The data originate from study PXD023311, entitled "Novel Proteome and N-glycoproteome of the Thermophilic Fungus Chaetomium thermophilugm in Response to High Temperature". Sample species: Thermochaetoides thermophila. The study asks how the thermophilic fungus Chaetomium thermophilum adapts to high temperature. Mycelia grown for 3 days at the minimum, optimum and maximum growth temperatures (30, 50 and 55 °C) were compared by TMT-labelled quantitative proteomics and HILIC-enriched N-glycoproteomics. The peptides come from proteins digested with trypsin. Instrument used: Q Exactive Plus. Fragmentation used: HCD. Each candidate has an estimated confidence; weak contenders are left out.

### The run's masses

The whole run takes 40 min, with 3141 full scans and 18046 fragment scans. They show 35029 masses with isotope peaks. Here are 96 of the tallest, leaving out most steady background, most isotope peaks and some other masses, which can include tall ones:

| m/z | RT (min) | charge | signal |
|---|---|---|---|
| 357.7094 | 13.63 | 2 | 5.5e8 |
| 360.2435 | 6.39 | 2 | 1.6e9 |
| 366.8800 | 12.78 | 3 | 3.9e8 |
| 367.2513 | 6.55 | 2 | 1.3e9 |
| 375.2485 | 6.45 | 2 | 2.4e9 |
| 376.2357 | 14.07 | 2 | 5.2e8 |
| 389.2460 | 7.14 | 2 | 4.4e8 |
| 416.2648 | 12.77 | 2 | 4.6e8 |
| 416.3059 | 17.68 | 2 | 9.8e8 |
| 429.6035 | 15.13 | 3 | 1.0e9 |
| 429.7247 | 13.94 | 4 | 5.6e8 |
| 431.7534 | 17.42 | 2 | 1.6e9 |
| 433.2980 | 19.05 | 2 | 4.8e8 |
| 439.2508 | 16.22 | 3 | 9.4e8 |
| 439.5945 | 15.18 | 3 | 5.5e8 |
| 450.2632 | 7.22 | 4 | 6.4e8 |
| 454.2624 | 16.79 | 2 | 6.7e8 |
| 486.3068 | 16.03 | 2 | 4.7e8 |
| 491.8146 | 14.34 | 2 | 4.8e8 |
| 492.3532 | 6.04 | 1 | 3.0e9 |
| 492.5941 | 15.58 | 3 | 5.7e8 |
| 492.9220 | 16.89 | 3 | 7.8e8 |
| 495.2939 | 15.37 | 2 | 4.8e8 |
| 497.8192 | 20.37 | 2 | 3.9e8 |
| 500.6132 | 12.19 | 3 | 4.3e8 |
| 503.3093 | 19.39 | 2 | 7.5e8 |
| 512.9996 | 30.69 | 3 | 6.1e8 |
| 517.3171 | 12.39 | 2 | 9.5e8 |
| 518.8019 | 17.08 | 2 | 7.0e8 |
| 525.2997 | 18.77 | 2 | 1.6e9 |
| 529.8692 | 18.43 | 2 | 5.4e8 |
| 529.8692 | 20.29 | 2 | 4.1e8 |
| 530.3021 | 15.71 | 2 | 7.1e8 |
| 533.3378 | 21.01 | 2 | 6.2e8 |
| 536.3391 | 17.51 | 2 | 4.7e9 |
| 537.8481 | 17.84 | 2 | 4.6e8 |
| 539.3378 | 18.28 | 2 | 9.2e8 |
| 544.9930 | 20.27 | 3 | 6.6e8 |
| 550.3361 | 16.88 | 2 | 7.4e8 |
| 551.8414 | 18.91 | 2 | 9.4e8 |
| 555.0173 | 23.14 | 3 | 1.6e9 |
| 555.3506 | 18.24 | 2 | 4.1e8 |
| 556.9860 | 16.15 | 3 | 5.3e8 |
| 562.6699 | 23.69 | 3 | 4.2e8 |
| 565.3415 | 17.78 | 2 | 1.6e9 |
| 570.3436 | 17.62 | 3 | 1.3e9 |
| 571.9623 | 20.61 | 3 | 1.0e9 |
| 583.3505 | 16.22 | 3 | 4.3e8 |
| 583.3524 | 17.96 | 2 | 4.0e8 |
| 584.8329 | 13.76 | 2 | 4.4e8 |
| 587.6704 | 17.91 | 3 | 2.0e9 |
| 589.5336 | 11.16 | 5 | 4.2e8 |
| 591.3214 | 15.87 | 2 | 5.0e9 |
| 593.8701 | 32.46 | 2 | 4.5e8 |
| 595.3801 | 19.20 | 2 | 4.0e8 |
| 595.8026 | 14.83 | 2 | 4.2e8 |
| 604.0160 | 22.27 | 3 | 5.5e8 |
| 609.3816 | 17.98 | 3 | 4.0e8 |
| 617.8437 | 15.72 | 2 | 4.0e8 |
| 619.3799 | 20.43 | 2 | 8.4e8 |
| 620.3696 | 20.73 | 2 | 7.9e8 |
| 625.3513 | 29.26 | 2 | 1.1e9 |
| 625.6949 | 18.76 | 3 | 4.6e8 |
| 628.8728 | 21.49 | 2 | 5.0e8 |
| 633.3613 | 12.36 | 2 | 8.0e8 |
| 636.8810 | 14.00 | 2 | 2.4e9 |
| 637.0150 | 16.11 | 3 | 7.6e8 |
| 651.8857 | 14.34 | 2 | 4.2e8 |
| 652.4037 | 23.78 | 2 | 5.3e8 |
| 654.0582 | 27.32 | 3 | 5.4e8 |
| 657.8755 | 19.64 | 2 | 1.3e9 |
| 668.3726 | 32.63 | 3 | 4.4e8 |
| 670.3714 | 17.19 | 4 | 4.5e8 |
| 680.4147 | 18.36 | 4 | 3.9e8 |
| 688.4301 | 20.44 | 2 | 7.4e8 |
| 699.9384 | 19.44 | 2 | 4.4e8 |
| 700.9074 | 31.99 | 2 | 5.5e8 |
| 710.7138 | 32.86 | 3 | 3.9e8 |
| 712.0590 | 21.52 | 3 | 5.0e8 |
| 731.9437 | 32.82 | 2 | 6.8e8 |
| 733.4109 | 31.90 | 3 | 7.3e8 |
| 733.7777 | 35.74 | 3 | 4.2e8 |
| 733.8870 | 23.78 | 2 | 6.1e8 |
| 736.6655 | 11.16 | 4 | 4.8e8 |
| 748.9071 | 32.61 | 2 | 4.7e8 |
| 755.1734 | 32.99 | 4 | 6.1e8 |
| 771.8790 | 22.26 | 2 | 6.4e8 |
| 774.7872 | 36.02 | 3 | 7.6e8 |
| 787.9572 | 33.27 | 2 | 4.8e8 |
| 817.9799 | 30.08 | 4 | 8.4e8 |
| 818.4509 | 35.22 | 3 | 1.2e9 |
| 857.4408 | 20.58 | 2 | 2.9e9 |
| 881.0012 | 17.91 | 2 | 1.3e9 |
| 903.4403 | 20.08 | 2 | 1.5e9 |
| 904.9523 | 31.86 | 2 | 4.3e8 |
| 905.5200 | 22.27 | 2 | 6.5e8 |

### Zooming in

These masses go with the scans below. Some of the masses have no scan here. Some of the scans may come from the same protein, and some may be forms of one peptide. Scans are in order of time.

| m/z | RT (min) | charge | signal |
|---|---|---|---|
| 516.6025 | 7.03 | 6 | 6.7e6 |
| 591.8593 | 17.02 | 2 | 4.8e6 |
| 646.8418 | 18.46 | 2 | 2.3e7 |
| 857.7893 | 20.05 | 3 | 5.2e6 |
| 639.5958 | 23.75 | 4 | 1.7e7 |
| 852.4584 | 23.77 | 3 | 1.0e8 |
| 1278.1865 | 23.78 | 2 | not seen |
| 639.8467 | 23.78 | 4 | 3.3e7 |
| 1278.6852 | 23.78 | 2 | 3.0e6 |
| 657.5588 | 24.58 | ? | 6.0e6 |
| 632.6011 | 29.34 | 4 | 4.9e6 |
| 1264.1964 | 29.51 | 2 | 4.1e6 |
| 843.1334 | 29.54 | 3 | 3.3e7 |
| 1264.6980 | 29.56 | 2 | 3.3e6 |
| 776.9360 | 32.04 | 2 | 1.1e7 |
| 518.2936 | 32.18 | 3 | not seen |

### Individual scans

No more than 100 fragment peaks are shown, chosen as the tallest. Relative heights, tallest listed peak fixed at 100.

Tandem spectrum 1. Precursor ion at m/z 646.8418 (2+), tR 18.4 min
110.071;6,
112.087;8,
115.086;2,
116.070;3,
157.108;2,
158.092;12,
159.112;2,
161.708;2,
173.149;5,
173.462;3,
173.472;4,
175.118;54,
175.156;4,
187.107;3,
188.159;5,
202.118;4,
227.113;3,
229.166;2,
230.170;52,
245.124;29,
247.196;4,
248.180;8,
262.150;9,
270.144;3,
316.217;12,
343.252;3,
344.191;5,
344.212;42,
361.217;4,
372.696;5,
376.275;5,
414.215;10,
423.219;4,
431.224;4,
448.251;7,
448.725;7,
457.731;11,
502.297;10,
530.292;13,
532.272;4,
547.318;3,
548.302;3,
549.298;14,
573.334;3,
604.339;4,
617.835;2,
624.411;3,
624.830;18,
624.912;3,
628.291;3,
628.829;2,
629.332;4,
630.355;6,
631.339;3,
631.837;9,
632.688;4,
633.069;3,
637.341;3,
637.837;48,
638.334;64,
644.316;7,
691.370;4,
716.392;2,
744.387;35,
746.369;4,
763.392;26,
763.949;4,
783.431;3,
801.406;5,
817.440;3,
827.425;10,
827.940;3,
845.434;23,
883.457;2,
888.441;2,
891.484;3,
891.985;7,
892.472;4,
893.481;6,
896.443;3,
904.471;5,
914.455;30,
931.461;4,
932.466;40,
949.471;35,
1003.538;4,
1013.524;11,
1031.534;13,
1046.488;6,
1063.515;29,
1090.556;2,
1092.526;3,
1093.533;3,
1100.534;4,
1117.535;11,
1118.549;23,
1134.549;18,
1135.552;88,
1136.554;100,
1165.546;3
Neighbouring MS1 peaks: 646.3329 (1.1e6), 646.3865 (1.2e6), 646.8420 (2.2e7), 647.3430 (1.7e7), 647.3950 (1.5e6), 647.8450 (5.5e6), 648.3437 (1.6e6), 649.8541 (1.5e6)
Rank 1: (tmt)-NWDVTSVSR
Posterior probability: 99%
From: NAD-dependent epimerase/dehydratase domain-containing protein (CTHT_0024870, G0S5N2, Chaetomium thermophilum)
Interpreted peaks: y1 = 175.118 | y2 = 262.150 | y3 = 361.217 | y4 = 448.251 | y5 = 549.298 | y7 = 763.392 | y8 = 949.471 | b1 = 344.212 | b2 = 530.292 | b4 = 744.387 | b5 = 845.434 | b6 = 932.466 | b7 = 1031.534 | y1-H2O = 157.108 | y1-NH3 = 158.092 | y2-NH3 = 245.124 | y3-NH3 = 344.191 | y4-NH3 = 431.224 | y5-NH3 = 532.272 | y6-H2O = 630.355 | y6-NH3 = 631.339 | y7-NH3 = 746.369 | y8-H2O = 931.461 | b3-NH3 = 628.291 | b5-H2O = 827.425 | b6-H2O = 914.455 | b7-H2O = 1013.524 | a1 = 316.217 | a2 = 502.297 | a4 = 716.392 | a5 = 817.440 | a6 = 904.471 | a7 = 1003.538 | precursor-H2O++ = 637.837 | precursor-NH3++ = 638.334 | int SV-CO = 159.112 | int SV = 187.107 | immonium R-NH3 = 112.087 | cleaved tag = 230.170

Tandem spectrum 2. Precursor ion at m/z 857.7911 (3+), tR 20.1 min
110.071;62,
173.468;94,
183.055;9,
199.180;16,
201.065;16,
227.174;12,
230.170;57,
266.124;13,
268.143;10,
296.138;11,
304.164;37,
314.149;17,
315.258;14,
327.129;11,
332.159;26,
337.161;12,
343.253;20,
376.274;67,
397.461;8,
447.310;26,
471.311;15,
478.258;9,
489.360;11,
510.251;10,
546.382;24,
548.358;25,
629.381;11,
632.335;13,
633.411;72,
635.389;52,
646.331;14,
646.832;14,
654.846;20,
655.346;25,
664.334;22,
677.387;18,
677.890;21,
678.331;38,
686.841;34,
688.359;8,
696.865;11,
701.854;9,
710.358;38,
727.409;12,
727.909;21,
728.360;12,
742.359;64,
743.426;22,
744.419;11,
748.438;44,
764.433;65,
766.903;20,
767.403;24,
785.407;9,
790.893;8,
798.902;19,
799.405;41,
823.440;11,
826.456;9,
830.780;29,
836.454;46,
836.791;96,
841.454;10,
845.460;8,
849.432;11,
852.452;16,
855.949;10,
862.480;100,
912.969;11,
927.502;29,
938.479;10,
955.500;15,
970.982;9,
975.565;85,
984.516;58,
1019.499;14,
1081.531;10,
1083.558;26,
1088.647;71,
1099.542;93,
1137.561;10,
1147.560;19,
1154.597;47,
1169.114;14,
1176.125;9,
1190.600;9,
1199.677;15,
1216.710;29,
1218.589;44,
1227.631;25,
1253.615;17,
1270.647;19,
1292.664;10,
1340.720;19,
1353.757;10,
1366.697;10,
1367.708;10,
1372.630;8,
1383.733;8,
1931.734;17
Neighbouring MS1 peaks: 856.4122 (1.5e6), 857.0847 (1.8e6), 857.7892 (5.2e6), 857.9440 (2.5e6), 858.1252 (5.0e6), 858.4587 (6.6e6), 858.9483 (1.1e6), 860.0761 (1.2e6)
Rank 1: (tmt)-LQGTNM(ox)EQAHQLINDSGLK(tmt)
Posterior probability: 99%
From: Succinate--CoA ligase [ADP-forming] subunit beta, mitochondrial (CTHT_0005390, G0RY46, Chaetomium thermophilum)
Interpreted peaks: y1 = 376.274 | y2 = 489.360 | y3 = 546.382 | y4 = 633.411 | y5 = 748.438 | y6 = 862.480 | y7 = 975.565 | y8 = 1088.647 | y9 = 1216.710 | y10 = 1353.757 | y10++ = 677.387 | y13++ = 841.454 | b1 = 343.253 | b2 = 471.311 | b4 = 629.381 | b5 = 743.426 | b7 = 1019.499 | b8 = 1147.560 | b9 = 1218.589 | b10++ = 678.331 | b11++ = 742.359 | b12++ = 798.902 | y6-NH3 = 845.460 | y9-NH3 = 1199.677 | b6-CH4SO = 826.456 | b7-CH4SO = 955.500 | b8-CH4SO = 1083.558 | b9-CH4SO = 1154.597 | a1 = 315.258 | a9 = 1190.600 | precursor-CH4SO+++ = 836.454 | int QAH = 337.161 | immonium H = 110.071 | cleaved tag = 230.170 | y10++ 13C = 677.890 | precursor-CH4SO+++ 13C = 836.791

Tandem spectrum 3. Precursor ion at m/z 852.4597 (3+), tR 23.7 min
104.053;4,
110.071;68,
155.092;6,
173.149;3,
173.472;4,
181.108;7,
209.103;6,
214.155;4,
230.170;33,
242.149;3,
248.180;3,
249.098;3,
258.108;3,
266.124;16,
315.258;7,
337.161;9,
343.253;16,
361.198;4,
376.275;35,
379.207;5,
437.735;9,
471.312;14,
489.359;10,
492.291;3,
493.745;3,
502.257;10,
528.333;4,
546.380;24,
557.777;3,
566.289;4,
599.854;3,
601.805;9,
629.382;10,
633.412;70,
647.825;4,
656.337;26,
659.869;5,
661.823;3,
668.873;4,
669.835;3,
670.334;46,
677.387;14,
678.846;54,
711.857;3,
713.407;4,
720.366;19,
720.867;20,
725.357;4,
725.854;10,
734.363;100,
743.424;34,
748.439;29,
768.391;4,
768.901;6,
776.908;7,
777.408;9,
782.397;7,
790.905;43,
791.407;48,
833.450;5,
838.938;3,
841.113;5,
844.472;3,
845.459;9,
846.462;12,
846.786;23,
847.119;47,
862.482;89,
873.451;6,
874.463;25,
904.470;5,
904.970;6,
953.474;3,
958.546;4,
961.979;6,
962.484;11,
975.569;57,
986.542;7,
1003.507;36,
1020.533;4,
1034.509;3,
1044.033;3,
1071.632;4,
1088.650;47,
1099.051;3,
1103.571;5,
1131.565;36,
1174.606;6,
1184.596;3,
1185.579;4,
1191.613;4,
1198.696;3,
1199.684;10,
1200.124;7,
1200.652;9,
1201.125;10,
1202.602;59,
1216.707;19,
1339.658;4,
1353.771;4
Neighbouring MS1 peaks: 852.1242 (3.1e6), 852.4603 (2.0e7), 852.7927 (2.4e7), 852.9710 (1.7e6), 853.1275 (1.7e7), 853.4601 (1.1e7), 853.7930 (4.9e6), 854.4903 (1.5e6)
Relative to scan 2, this peptide measures about 15.99 Da lighter. The peaks in common include scan 2's y4, y5, y6, y7, y8, y9, y10 and y10++. Moved by the same mass, divided by the ion's charge: scan 2's b7 to 1003.507, b8 to 1131.565, b9 to 1202.602, b10++ to 670.334, b11++ to 734.363.
Rank 1: (tmt)-LQGTNMEQAHQLINDSGLK(tmt)
Posterior probability: 99%
From: Succinate--CoA ligase [ADP-forming] subunit beta, mitochondrial (CTHT_0005390, G0RY46, Chaetomium thermophilum)
Interpreted peaks: y1 = 376.275 | y2 = 489.359 | y3 = 546.380 | y4 = 633.412 | y5 = 748.439 | y6 = 862.482 | y7 = 975.569 | y8 = 1088.650 | y9 = 1216.707 | y10 = 1353.771 | y10++ = 677.387 | b1 = 343.253 | b2 = 471.312 | b3 = 528.333 | b4 = 629.382 | b5 = 743.424 | b6 = 874.463 | b7 = 1003.507 | b8 = 1131.565 | b9 = 1202.602 | b10 = 1339.658 | b10++ = 670.334 | b11++ = 734.363 | b12++ = 790.905 | b14++ = 904.470 | b15++ = 961.979 | y6-H2O = 844.472 | y6-NH3 = 845.459 | y7-NH3 = 958.546 | y8-NH3 = 1071.632 | y9-H2O = 1198.696 | y9-NH3 = 1199.684 | y9-H2O++ = 599.854 | y10-NH3++ = 668.873 | y17-NH3++ = 1034.509 | b9-H2O = 1184.596 | b9-NH3 = 1185.579 | b10-NH3++ = 661.823 | b11-H2O++ = 725.357 | b11-NH3++ = 725.854 | b12-NH3++ = 782.397 | b13-NH3++ = 838.938 | b15-NH3++ = 953.474 | a1 = 315.258 | a8 = 1103.571 | a9 = 1174.606 | precursor-H2O+++ = 846.462 | precursor-NH3+++ = 846.786 | int AH-CO = 181.108 | int AH = 209.103 | int QL-CO = 214.155 | int QL = 242.149 | int EQ = 258.108 | int HQ = 266.124 | int QAH = 337.161 | int HQL = 379.207 | int HQLI = 492.291 | immonium M = 104.053 | immonium H = 110.071 | cleaved tag = 230.170 | b12++ 13C = 791.407 | precursor-NH3+++ 13C = 847.119 | b14++ 13C = 904.970 | b15++ 13C = 962.484

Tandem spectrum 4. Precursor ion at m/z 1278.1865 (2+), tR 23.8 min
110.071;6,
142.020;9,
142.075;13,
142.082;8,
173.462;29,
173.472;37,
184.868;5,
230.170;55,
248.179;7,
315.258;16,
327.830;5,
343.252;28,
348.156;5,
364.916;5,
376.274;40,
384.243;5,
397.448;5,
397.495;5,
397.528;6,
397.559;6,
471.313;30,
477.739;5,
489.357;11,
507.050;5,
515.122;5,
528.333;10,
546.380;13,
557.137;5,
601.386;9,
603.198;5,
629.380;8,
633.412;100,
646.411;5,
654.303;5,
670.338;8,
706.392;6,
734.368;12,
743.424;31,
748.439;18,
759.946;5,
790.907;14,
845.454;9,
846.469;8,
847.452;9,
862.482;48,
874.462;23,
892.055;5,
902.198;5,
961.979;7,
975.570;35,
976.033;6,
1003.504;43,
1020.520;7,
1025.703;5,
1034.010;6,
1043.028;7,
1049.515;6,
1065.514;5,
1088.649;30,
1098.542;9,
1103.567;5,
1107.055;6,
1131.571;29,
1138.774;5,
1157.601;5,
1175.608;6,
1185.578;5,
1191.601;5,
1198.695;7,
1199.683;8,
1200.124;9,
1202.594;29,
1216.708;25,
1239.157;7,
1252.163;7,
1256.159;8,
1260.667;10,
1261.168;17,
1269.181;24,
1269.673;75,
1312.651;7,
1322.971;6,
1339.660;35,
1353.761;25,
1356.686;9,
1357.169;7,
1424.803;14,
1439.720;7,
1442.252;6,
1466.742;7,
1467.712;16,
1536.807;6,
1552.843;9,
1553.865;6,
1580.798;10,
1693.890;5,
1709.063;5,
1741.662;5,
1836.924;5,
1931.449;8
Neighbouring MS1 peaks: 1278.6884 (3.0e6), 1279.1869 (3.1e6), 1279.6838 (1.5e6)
The same neutral mass as scan 3, in a different charge state and at about the same time. Recurring here: that scan's y3, y4, y5, y6, y7, y8, y9 and y10.
Rank 1: (tmt)-LQGTNMEQAHQLINDSGLK(tmt)
Posterior probability: 99%
From: Succinate--CoA ligase [ADP-forming] subunit beta, mitochondrial (CTHT_0005390, G0RY46, Chaetomium thermophilum)
Interpreted peaks: y1 = 376.274 | y2 = 489.357 | y3 = 546.380 | y4 = 633.412 | y5 = 748.439 | y6 = 862.482 | y7 = 975.570 | y8 = 1088.649 | y9 = 1216.708 | y10 = 1353.761 | y11 = 1424.803 | y12 = 1552.843 | y17++ = 1043.028 | y18++ = 1107.055 | b1 = 343.252 | b2 = 471.313 | b3 = 528.333 | b4 = 629.380 | b5 = 743.424 | b6 = 874.462 | b7 = 1003.504 | b8 = 1131.571 | b9 = 1202.594 | b10 = 1339.660 | b10++ = 670.338 | b11 = 1467.712 | b11++ = 734.368 | b12 = 1580.798 | b12++ = 790.907 | b13 = 1693.890 | b13++ = 847.452 | b15++ = 961.979 | b17++ = 1034.010 | y6-NH3 = 845.454 | y9-H2O = 1198.695 | y9-NH3 = 1199.683 | y18-NH3++ = 1098.542 | b9-NH3 = 1185.578 | a1 = 315.258 | a4 = 601.386 | a6 = 846.469 | a8 = 1103.567 | a11 = 1439.720 | precursor-H2O++ = 1269.181 | precursor-NH3++ = 1269.673 | immonium H = 110.071 | cleaved tag = 230.170

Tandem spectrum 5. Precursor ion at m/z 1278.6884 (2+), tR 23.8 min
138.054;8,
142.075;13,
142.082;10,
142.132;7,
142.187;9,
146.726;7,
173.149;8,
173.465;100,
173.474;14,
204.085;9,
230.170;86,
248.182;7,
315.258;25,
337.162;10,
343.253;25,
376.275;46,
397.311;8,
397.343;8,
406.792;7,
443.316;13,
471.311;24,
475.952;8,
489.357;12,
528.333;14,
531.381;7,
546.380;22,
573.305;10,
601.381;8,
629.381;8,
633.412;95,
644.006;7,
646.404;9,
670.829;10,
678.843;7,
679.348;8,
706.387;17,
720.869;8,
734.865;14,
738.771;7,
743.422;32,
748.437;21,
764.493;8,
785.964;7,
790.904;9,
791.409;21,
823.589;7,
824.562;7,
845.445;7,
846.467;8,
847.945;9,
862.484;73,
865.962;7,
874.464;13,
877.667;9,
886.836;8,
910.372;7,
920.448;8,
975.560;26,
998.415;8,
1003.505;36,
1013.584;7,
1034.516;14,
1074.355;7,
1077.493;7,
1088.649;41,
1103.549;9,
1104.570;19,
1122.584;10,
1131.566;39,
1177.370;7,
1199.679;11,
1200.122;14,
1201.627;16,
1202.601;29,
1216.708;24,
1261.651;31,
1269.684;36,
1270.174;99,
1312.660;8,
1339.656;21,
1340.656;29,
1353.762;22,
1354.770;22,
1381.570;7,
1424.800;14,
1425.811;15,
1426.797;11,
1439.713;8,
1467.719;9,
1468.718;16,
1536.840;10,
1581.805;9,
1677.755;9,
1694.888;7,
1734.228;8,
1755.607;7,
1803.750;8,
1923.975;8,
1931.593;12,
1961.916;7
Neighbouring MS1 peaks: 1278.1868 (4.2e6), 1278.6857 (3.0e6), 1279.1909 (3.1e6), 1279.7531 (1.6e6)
Rank 1: (tmt)-LQGTNMEQAHQLINDSGLK(tmt) isolated at M+1
Posterior probability: 99%
From: Succinate--CoA ligase [ADP-forming] subunit beta, mitochondrial (CTHT_0005390, G0RY46, Chaetomium thermophilum)
Interpreted peaks: y1 = 376.275 | y2 = 489.357 | y3 = 546.380 | y4 = 633.412 | y5 = 748.437 | y6 = 862.484 | y7 = 975.560 | y8 = 1088.649 | y9 = 1216.708 | y10 = 1353.762 | y11 = 1424.800 | b1 = 343.253 | b2 = 471.311 | b3 = 528.333 | b4 = 629.381 | b5 = 743.422 | b6 = 874.464 | b7 = 1003.505 | b8 = 1131.566 | b9 = 1202.601 | b10 = 1339.656 | b11 = 1467.719 | b12++ = 790.904 | y9-NH3 = 1199.679 | y17-NH3++ = 1034.516 | a1 = 315.258 | a2 = 443.316 | a6 = 846.467 | a11 = 1439.713 | int QAH = 337.162 | cleaved tag = 230.170 | b12++ 13C = 791.409 | b10 13C = 1340.656 | y10 13C = 1354.770 | y11 13C = 1425.811 | b11 13C = 1468.718

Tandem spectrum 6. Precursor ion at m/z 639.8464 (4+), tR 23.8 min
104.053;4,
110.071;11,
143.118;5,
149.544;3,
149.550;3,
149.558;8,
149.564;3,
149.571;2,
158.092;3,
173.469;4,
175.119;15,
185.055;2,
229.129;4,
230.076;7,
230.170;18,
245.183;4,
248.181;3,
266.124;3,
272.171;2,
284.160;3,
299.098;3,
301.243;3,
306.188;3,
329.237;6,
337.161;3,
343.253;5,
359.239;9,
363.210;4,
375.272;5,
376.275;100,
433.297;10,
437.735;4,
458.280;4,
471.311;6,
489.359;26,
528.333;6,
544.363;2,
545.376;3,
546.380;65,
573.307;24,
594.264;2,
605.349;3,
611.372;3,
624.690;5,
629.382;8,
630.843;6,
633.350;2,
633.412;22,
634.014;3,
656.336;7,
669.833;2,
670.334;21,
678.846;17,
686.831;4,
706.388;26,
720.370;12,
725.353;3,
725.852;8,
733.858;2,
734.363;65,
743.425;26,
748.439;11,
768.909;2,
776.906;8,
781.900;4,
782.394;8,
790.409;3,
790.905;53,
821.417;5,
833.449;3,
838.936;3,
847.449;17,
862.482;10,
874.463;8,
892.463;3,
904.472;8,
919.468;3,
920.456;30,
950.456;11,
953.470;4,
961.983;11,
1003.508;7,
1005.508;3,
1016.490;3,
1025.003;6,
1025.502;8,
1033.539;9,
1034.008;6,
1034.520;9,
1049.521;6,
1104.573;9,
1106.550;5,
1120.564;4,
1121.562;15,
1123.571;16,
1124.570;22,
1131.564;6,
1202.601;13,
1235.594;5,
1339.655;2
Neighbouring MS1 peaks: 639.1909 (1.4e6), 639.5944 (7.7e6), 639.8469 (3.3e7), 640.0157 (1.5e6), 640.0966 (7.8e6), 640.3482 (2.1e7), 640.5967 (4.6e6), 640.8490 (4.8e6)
Rank 1: (tmt)-LQGTNMEQAHQLINDSGLK(tmt) isolated at M+1
Posterior probability: 99%
From: Succinate--CoA ligase [ADP-forming] subunit beta, mitochondrial (CTHT_0005390, G0RY46, Chaetomium thermophilum)
Interpreted peaks: y1 = 376.275 | y2 = 489.359 | y2++ = 245.183 | y3 = 546.380 | y4 = 633.412 | y5 = 748.439 | y6 = 862.482 | b1 = 343.253 | b2 = 471.311 | b3 = 528.333 | b4 = 629.382 | b5 = 743.425 | b6 = 874.463 | b7 = 1003.508 | b8 = 1131.564 | b9 = 1202.601 | b10 = 1339.655 | b10++ = 670.334 | b11++ = 734.363 | b12++ = 790.905 | b13++ = 847.449 | b14++ = 904.472 | b15++ = 961.983 | b17++ = 1034.008 | y17-NH3++ = 1034.520 | b4-H2O = 611.372 | b11-H2O++ = 725.353 | b11-NH3++ = 725.852 | b12-H2O++ = 781.900 | b12-NH3++ = 782.394 | b13-NH3++ = 838.936 | b15-NH3++ = 953.470 | b17-H2O++ = 1025.003 | b17-NH3++ = 1025.502 | int ND = 230.076 | int HQ = 266.124 | int QAH = 337.161 | immonium M = 104.053 | immonium H = 110.071 | cleaved tag = 230.170

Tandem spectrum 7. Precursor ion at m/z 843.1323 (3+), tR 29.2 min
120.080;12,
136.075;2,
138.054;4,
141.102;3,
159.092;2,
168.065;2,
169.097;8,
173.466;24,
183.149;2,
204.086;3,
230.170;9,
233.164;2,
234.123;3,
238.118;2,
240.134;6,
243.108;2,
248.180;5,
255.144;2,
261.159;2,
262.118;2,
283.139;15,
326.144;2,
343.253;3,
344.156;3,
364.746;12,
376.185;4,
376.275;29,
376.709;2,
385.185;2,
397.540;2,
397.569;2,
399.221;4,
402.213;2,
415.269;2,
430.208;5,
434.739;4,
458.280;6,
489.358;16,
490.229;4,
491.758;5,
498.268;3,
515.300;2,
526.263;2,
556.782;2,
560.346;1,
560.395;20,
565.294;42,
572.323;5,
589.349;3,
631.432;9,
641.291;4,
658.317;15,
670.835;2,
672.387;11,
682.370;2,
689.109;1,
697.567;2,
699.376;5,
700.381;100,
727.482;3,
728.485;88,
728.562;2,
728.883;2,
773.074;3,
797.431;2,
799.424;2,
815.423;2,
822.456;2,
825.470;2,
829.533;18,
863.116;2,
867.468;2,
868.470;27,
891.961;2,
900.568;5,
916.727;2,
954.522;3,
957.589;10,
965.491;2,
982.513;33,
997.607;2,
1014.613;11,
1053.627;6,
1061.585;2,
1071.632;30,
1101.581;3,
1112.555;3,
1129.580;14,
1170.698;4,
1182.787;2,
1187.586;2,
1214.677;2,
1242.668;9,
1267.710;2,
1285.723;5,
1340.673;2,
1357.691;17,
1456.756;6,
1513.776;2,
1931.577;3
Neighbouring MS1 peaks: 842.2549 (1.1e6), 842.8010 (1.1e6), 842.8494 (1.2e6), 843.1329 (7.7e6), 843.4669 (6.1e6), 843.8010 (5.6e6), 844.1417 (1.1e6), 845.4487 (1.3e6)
Rank 1: (tmt)-LN(deam)GGQPANFLDVGGGATPAAIK(tmt)
Posterior probability: 99%
From: Succinate--CoA ligase [ADP-forming] subunit beta, mitochondrial (CTHT_0005390, G0RY46, Chaetomium thermophilum)
Interpreted peaks: y1 = 376.275 | y2 = 489.358 | y3 = 560.395 | y4 = 631.432 | y5 = 728.485 | y5++ = 364.746 | y6 = 829.533 | y6++ = 415.269 | y7 = 900.568 | y8 = 957.589 | y9 = 1014.613 | y10 = 1071.632 | y11 = 1170.698 | y12 = 1285.723 | b1 = 343.253 | b2 = 458.280 | b3 = 515.300 | b4 = 572.323 | b5 = 700.381 | b6 = 797.431 | b7 = 868.470 | b8 = 982.513 | b9 = 1129.580 | b10 = 1242.668 | b11 = 1357.691 | b12 = 1456.756 | b13 = 1513.776 | y10-H2O = 1053.627 | y12-H2O = 1267.710 | b5-H2O = 682.370 | b8-NH3 = 965.491 | b9-NH3 = 1112.555 | b11-NH3 = 1340.673 | a5 = 672.387 | a8 = 954.522 | a9 = 1101.581 | int PA-CO = 141.102 | int PA = 169.097 | int FL-CO = 233.164 | int NF-CO = 234.123 | int PAA = 240.134 | int GGQ = 243.108 | int FL = 261.159 | int NF = 262.118 | int GQP = 283.139 | int FLD = 376.185 | int PANF = 430.208 | int NFLD = 490.229 | int PANFLD = 658.317 | immonium F = 120.080 | cleaved tag = 230.170

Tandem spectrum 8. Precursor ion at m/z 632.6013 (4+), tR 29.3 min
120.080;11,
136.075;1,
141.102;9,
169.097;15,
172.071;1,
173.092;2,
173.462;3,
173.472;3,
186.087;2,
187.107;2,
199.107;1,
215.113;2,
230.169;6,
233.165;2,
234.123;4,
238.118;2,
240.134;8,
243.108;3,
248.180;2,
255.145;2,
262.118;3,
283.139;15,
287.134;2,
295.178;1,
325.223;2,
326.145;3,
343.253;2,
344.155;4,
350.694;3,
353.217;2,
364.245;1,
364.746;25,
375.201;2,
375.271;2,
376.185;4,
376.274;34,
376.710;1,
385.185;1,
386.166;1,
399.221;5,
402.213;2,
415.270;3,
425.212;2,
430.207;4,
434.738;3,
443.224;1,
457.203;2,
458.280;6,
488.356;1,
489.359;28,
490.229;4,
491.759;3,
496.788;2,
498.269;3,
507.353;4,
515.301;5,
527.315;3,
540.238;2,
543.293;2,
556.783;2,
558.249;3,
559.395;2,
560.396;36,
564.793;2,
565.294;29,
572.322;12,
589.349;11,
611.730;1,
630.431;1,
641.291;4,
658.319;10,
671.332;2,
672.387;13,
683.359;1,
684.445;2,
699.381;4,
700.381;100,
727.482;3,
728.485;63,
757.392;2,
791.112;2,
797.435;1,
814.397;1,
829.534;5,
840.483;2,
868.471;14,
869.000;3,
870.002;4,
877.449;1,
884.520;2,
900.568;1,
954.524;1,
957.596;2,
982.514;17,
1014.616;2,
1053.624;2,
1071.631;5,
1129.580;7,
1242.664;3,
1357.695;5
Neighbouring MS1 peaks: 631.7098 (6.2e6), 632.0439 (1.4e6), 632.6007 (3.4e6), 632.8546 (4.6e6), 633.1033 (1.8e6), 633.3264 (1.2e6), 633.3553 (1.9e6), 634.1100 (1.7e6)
The same neutral mass as scan 7, at another charge and at about the same time. Recurring here: scan 7's y5, y5++, y6, y6++, y7, y8, y9 and y10.
Rank 1: (tmt)-LN(deam)GGQPANFLDVGGGATPAAIK(tmt)
Posterior probability: 99%
From: Succinate--CoA ligase [ADP-forming] subunit beta, mitochondrial (CTHT_0005390, G0RY46, Chaetomium thermophilum)
Interpreted peaks: y1 = 376.274 | y2 = 489.359 | y3 = 560.396 | y5 = 728.485 | y5++ = 364.746 | y6 = 829.534 | y6++ = 415.270 | y7 = 900.568 | y8 = 957.596 | y9 = 1014.616 | y10 = 1071.631 | b1 = 343.253 | b2 = 458.280 | b3 = 515.301 | b4 = 572.322 | b5 = 700.381 | b6 = 797.435 | b7 = 868.471 | b8 = 982.514 | b9 = 1129.580 | b10 = 1242.664 | b11 = 1357.695 | y10-H2O = 1053.624 | y10-H2O++ = 527.315 | b5-NH3 = 683.359 | a5 = 672.387 | a8 = 954.524 | int PA-CO = 141.102 | int PA = 169.097 | int GGG = 172.071 | int AT = 173.092 | int GQ = 186.087 | int TP = 199.107 | int NF-CO = 234.123 | int PAA = 240.134 | int GGQ = 243.108 | int NF = 262.118 | int GQP = 283.139 | int GGAT = 287.134 | int PAAI = 353.217 | int NFL = 375.201 | int FLD = 376.185 | int PANF = 430.207 | int NFLD = 490.229 | int PANFL = 543.293 | int PANFLD = 658.319 | immonium F = 120.080 | cleaved tag = 230.169

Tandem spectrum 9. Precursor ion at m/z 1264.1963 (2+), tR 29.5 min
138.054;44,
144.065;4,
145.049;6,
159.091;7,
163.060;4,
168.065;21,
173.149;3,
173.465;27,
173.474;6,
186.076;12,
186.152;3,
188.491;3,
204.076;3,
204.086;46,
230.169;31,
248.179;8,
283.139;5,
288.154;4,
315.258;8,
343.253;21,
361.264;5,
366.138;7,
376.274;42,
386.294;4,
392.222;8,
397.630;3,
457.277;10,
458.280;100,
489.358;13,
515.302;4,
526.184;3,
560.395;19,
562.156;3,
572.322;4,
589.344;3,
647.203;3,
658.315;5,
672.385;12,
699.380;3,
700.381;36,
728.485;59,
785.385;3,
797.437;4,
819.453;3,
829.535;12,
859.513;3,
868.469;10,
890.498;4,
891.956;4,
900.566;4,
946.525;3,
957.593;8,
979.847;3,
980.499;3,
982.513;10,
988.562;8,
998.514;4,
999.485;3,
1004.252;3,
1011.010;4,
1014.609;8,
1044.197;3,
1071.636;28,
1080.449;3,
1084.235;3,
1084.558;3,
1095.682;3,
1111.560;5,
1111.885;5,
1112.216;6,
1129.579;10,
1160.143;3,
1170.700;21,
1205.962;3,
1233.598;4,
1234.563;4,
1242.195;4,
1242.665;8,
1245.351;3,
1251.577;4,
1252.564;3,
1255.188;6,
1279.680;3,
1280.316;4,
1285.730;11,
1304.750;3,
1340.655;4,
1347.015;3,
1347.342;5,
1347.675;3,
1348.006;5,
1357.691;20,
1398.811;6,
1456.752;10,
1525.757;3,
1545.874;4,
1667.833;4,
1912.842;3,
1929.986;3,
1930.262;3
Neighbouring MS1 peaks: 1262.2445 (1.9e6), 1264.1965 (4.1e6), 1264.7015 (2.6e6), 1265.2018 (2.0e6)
The same neutral mass as scan 8, at another charge and at about the same time. Recurring here: that scan's y2, y3, y5, y6, y7, y8, y9 and y10.
Rank 1: (tmt)-LN(deam)GGQPANFLDVGGGATPAAIK(tmt)
Posterior probability: 99%
From: Succinate--CoA ligase [ADP-forming] subunit beta, mitochondrial (CTHT_0005390, G0RY46, Chaetomium thermophilum)
Interpreted peaks: y1 = 376.274 | y2 = 489.358 | y3 = 560.395 | y5 = 728.485 | y6 = 829.535 | y7 = 900.566 | y8 = 957.593 | y9 = 1014.609 | y10 = 1071.636 | y11 = 1170.700 | y12 = 1285.730 | y13 = 1398.811 | y14 = 1545.874 | b1 = 343.253 | b2 = 458.280 | b3 = 515.302 | b4 = 572.322 | b5 = 700.381 | b6 = 797.437 | b7 = 868.469 | b8 = 982.513 | b9 = 1129.579 | b10 = 1242.665 | b11 = 1357.691 | b12 = 1456.752 | y21-NH3++ = 1084.558 | b9-H2O = 1111.560 | b11-NH3 = 1340.655 | a1 = 315.258 | a5 = 672.385 | precursor-H2O++ = 1255.188 | int GQP = 283.139 | int PANFLD = 658.315 | cleaved tag = 230.169

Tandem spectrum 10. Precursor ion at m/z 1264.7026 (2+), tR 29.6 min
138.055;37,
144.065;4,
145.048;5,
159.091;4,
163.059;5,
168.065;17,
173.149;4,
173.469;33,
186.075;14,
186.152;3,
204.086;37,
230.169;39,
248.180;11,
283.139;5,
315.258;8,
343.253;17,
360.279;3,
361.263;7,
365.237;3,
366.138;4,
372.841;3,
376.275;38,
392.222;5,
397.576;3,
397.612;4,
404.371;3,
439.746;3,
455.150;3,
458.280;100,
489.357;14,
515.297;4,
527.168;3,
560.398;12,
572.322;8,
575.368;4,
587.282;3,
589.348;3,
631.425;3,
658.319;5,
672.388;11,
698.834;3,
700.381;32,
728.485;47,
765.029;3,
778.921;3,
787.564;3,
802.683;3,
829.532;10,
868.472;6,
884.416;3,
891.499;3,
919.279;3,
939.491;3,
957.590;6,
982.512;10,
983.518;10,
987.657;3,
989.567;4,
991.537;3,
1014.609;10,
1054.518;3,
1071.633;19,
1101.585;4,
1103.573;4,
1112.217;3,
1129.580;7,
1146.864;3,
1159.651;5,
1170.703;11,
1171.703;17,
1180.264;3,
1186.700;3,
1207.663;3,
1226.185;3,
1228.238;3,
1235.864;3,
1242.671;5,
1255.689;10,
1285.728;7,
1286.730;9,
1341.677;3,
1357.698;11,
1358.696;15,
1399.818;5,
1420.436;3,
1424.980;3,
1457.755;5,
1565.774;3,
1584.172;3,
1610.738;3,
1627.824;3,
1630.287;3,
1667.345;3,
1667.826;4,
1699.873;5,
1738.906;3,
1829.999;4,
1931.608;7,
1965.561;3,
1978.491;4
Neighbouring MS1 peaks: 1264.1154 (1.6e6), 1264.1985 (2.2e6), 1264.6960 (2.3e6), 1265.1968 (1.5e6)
Rank 1: (tmt)-LN(deam)GGQPANFLDVGGGATPAAIK(tmt) isolated at M+1
Posterior probability: 90%
From: Succinate--CoA ligase [ADP-forming] subunit beta, mitochondrial (CTHT_0005390, G0RY46, Chaetomium thermophilum)
Interpreted peaks: y1 = 376.275 | y2 = 489.357 | y3 = 560.398 | y5 = 728.485 | y6 = 829.532 | y8 = 957.590 | y9 = 1014.609 | y10 = 1071.633 | y11 = 1170.703 | y12 = 1285.728 | b1 = 343.253 | b2 = 458.280 | b3 = 515.297 | b4 = 572.322 | b5 = 700.381 | b7 = 868.472 | b8 = 982.512 | b9 = 1129.580 | b10 = 1242.671 | b11 = 1357.698 | b15 = 1627.824 | a1 = 315.258 | a5 = 672.388 | a9 = 1101.585 | precursor-NH3++ = 1255.689 | int GQP = 283.139 | int PANFLD = 658.319 | cleaved tag = 230.169 | b8 13C = 983.518 | y11 13C = 1171.703 | y12 13C = 1286.730 | b11 13C = 1358.696

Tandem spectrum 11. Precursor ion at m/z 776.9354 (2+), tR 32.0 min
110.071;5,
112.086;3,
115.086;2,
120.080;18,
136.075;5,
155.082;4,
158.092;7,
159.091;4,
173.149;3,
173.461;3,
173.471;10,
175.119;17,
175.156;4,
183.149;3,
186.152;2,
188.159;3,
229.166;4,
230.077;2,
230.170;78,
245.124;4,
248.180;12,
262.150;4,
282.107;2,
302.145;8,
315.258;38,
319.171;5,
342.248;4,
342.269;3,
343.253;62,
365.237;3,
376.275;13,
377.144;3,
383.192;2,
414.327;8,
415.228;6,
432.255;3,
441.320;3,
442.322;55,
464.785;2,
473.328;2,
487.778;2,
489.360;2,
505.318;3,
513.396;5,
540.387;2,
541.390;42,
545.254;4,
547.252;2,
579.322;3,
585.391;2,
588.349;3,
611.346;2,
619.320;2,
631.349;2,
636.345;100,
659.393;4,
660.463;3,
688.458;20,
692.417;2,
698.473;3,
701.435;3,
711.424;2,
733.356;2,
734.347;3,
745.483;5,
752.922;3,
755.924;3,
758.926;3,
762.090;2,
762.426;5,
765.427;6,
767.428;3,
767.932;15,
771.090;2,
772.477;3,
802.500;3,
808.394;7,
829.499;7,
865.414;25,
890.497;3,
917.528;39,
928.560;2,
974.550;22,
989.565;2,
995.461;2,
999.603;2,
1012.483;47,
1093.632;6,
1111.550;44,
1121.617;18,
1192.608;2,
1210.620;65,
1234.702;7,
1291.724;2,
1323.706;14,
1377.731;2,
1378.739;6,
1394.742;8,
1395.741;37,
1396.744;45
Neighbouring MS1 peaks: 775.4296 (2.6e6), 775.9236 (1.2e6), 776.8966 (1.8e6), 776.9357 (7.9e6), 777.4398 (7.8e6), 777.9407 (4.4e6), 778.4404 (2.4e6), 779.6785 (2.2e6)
Rank 1: (tmt)-IVVFGGN(deam)GFLGSR
Posterior probability: 99%
From: NAD-dependent epimerase/dehydratase domain-containing protein (CTHT_0024870, G0S5N2, Chaetomium thermophilum)
Interpreted peaks: y1 = 175.119 | y2 = 262.150 | y3 = 319.171 | y4 = 432.255 | y5 = 579.322 | y6 = 636.345 | y8 = 808.394 | y9 = 865.414 | y10 = 1012.483 | y11 = 1111.550 | y12 = 1210.620 | b1 = 343.253 | b2 = 442.322 | b3 = 541.390 | b4 = 688.458 | b5 = 745.483 | b6 = 802.500 | b7 = 917.528 | b8 = 974.550 | b9 = 1121.617 | b10 = 1234.702 | b11 = 1291.724 | y1-NH3 = 158.092 | y2-NH3 = 245.124 | y3-NH3 = 302.145 | y4-NH3 = 415.228 | y6-NH3 = 619.320 | y7-H2O = 733.356 | y7-NH3 = 734.347 | y10-NH3 = 995.461 | y12-H2O = 1192.608 | a1 = 315.258 | a2 = 414.327 | a3 = 513.396 | a4 = 660.463 | precursor-H2O++ = 767.932 | int GGN(deam) = 230.077 | int FGGN(deam) = 377.144 | immonium R-NH3 = 112.086 | immonium F = 120.080 | cleaved tag = 230.170

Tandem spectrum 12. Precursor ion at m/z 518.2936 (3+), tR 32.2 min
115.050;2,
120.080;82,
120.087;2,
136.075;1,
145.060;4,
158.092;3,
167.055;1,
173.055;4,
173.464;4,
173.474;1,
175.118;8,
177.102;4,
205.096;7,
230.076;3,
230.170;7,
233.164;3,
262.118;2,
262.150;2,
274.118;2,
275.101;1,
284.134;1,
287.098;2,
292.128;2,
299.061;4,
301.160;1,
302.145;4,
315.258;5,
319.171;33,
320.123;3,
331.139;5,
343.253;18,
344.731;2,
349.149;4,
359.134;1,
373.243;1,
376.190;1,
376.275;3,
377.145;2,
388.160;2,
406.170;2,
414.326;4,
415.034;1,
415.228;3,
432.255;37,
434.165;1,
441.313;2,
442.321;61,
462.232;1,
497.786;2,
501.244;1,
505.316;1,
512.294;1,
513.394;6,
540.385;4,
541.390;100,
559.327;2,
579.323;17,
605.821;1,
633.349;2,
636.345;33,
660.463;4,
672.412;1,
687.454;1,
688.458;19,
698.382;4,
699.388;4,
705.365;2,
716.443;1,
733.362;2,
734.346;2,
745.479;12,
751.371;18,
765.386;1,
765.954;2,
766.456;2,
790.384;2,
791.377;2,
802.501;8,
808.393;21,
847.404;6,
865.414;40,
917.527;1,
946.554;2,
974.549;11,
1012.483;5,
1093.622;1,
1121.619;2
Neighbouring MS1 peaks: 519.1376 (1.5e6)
The same neutral mass as scan 11, at another charge and at about the same time. The peaks in common include scan 11's y2, y3, y4, y5, y6, y8, y9 and y10.
Rank 1: (tmt)-IVVFGGN(deam)GFLGSR
Posterior probability: 99%
From: NAD-dependent epimerase/dehydratase domain-containing protein (CTHT_0024870, G0S5N2, Chaetomium thermophilum)
Interpreted peaks: y1 = 175.118 | y2 = 262.150 | y3 = 319.171 | y4 = 432.255 | y5 = 579.323 | y6 = 636.345 | y7 = 751.371 | y7++ = 376.190 | y8 = 808.393 | y9 = 865.414 | y10 = 1012.483 | b1 = 343.253 | b2 = 442.321 | b3 = 541.390 | b4 = 688.458 | b5 = 745.479 | b6 = 802.501 | b7 = 917.527 | b8 = 974.549 | b9 = 1121.619 | y1-NH3 = 158.092 | y3-H2O = 301.160 | y3-NH3 = 302.145 | y4-NH3 = 415.228 | y7-H2O = 733.362 | y7-NH3 = 734.346 | y8-H2O = 790.384 | y9-H2O = 847.404 | a1 = 315.258 | a2 = 414.326 | a3 = 513.394 | a4 = 660.463 | a8 = 946.554 | a9 = 1093.622 | precursor-H2O+++ = 512.294 | int GG = 115.050 | int GS = 145.060 | int GN(deam) = 173.055 | int FG-CO = 177.102 | int FG = 205.096 | int GGN(deam) = 230.076 | int FGG = 262.118 | int GGN(deam)G = 287.098 | int N(deam)GF = 320.123 | int FGGN(deam) = 377.145 | immonium F = 120.080 | cleaved tag = 230.170

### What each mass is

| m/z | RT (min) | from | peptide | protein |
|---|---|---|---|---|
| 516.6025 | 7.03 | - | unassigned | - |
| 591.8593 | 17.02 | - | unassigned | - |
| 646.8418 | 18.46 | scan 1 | (tmt)-NWDVTSVSR | NAD-dependent epimerase/dehydratase domain-containing protein (G0S5N2) |
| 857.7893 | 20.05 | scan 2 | (tmt)-LQGTNM(ox)EQAHQLINDSGLK(tmt) | Succinate--CoA ligase [ADP-forming] subunit beta, mitochondrial (G0RY46) |
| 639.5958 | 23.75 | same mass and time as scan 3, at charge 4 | (tmt)-LQGTNMEQAHQLINDSGLK(tmt) | Succinate--CoA ligase [ADP-forming] subunit beta, mitochondrial (G0RY46) |
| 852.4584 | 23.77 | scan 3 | (tmt)-LQGTNMEQAHQLINDSGLK(tmt) | Succinate--CoA ligase [ADP-forming] subunit beta, mitochondrial (G0RY46) |
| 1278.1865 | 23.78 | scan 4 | (tmt)-LQGTNMEQAHQLINDSGLK(tmt) | Succinate--CoA ligase [ADP-forming] subunit beta, mitochondrial (G0RY46) |
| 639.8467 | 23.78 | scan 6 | (tmt)-LQGTNMEQAHQLINDSGLK(tmt) isolated at M+1 | Succinate--CoA ligase [ADP-forming] subunit beta, mitochondrial (G0RY46) |
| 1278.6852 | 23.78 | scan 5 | (tmt)-LQGTNMEQAHQLINDSGLK(tmt) isolated at M+1 | Succinate--CoA ligase [ADP-forming] subunit beta, mitochondrial (G0RY46) |
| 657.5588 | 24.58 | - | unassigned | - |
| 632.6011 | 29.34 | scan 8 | (tmt)-LN(deam)GGQPANFLDVGGGATPAAIK(tmt) | Succinate--CoA ligase [ADP-forming] subunit beta, mitochondrial (G0RY46) |
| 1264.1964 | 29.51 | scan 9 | (tmt)-LN(deam)GGQPANFLDVGGGATPAAIK(tmt) | Succinate--CoA ligase [ADP-forming] subunit beta, mitochondrial (G0RY46) |
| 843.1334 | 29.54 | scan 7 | (tmt)-LN(deam)GGQPANFLDVGGGATPAAIK(tmt) | Succinate--CoA ligase [ADP-forming] subunit beta, mitochondrial (G0RY46) |
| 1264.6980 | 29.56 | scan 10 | (tmt)-LN(deam)GGQPANFLDVGGGATPAAIK(tmt) isolated at M+1 | Succinate--CoA ligase [ADP-forming] subunit beta, mitochondrial (G0RY46) |
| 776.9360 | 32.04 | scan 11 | (tmt)-IVVFGGN(deam)GFLGSR | NAD-dependent epimerase/dehydratase domain-containing protein (G0S5N2) |
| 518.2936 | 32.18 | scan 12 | (tmt)-IVVFGGN(deam)GFLGSR | NAD-dependent epimerase/dehydratase domain-containing protein (G0S5N2) |

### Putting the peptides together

- Scans 1, 11 and 12: 2 peptides of NAD-dependent epimerase/dehydratase domain-containing protein (CTHT_0024870, G0S5N2, Chaetomium thermophilum). These scans cover residues 7-19 and 28-36 of its 295 residues.
- Scans 2, 3, 4, 5, 6, 7, 8, 9 and 10: 2 peptides of Succinate--CoA ligase [ADP-forming] subunit beta, mitochondrial (CTHT_0005390, G0RY46, Chaetomium thermophilum). These scans cover residues 764-785 and 835-853 of its 890 residues.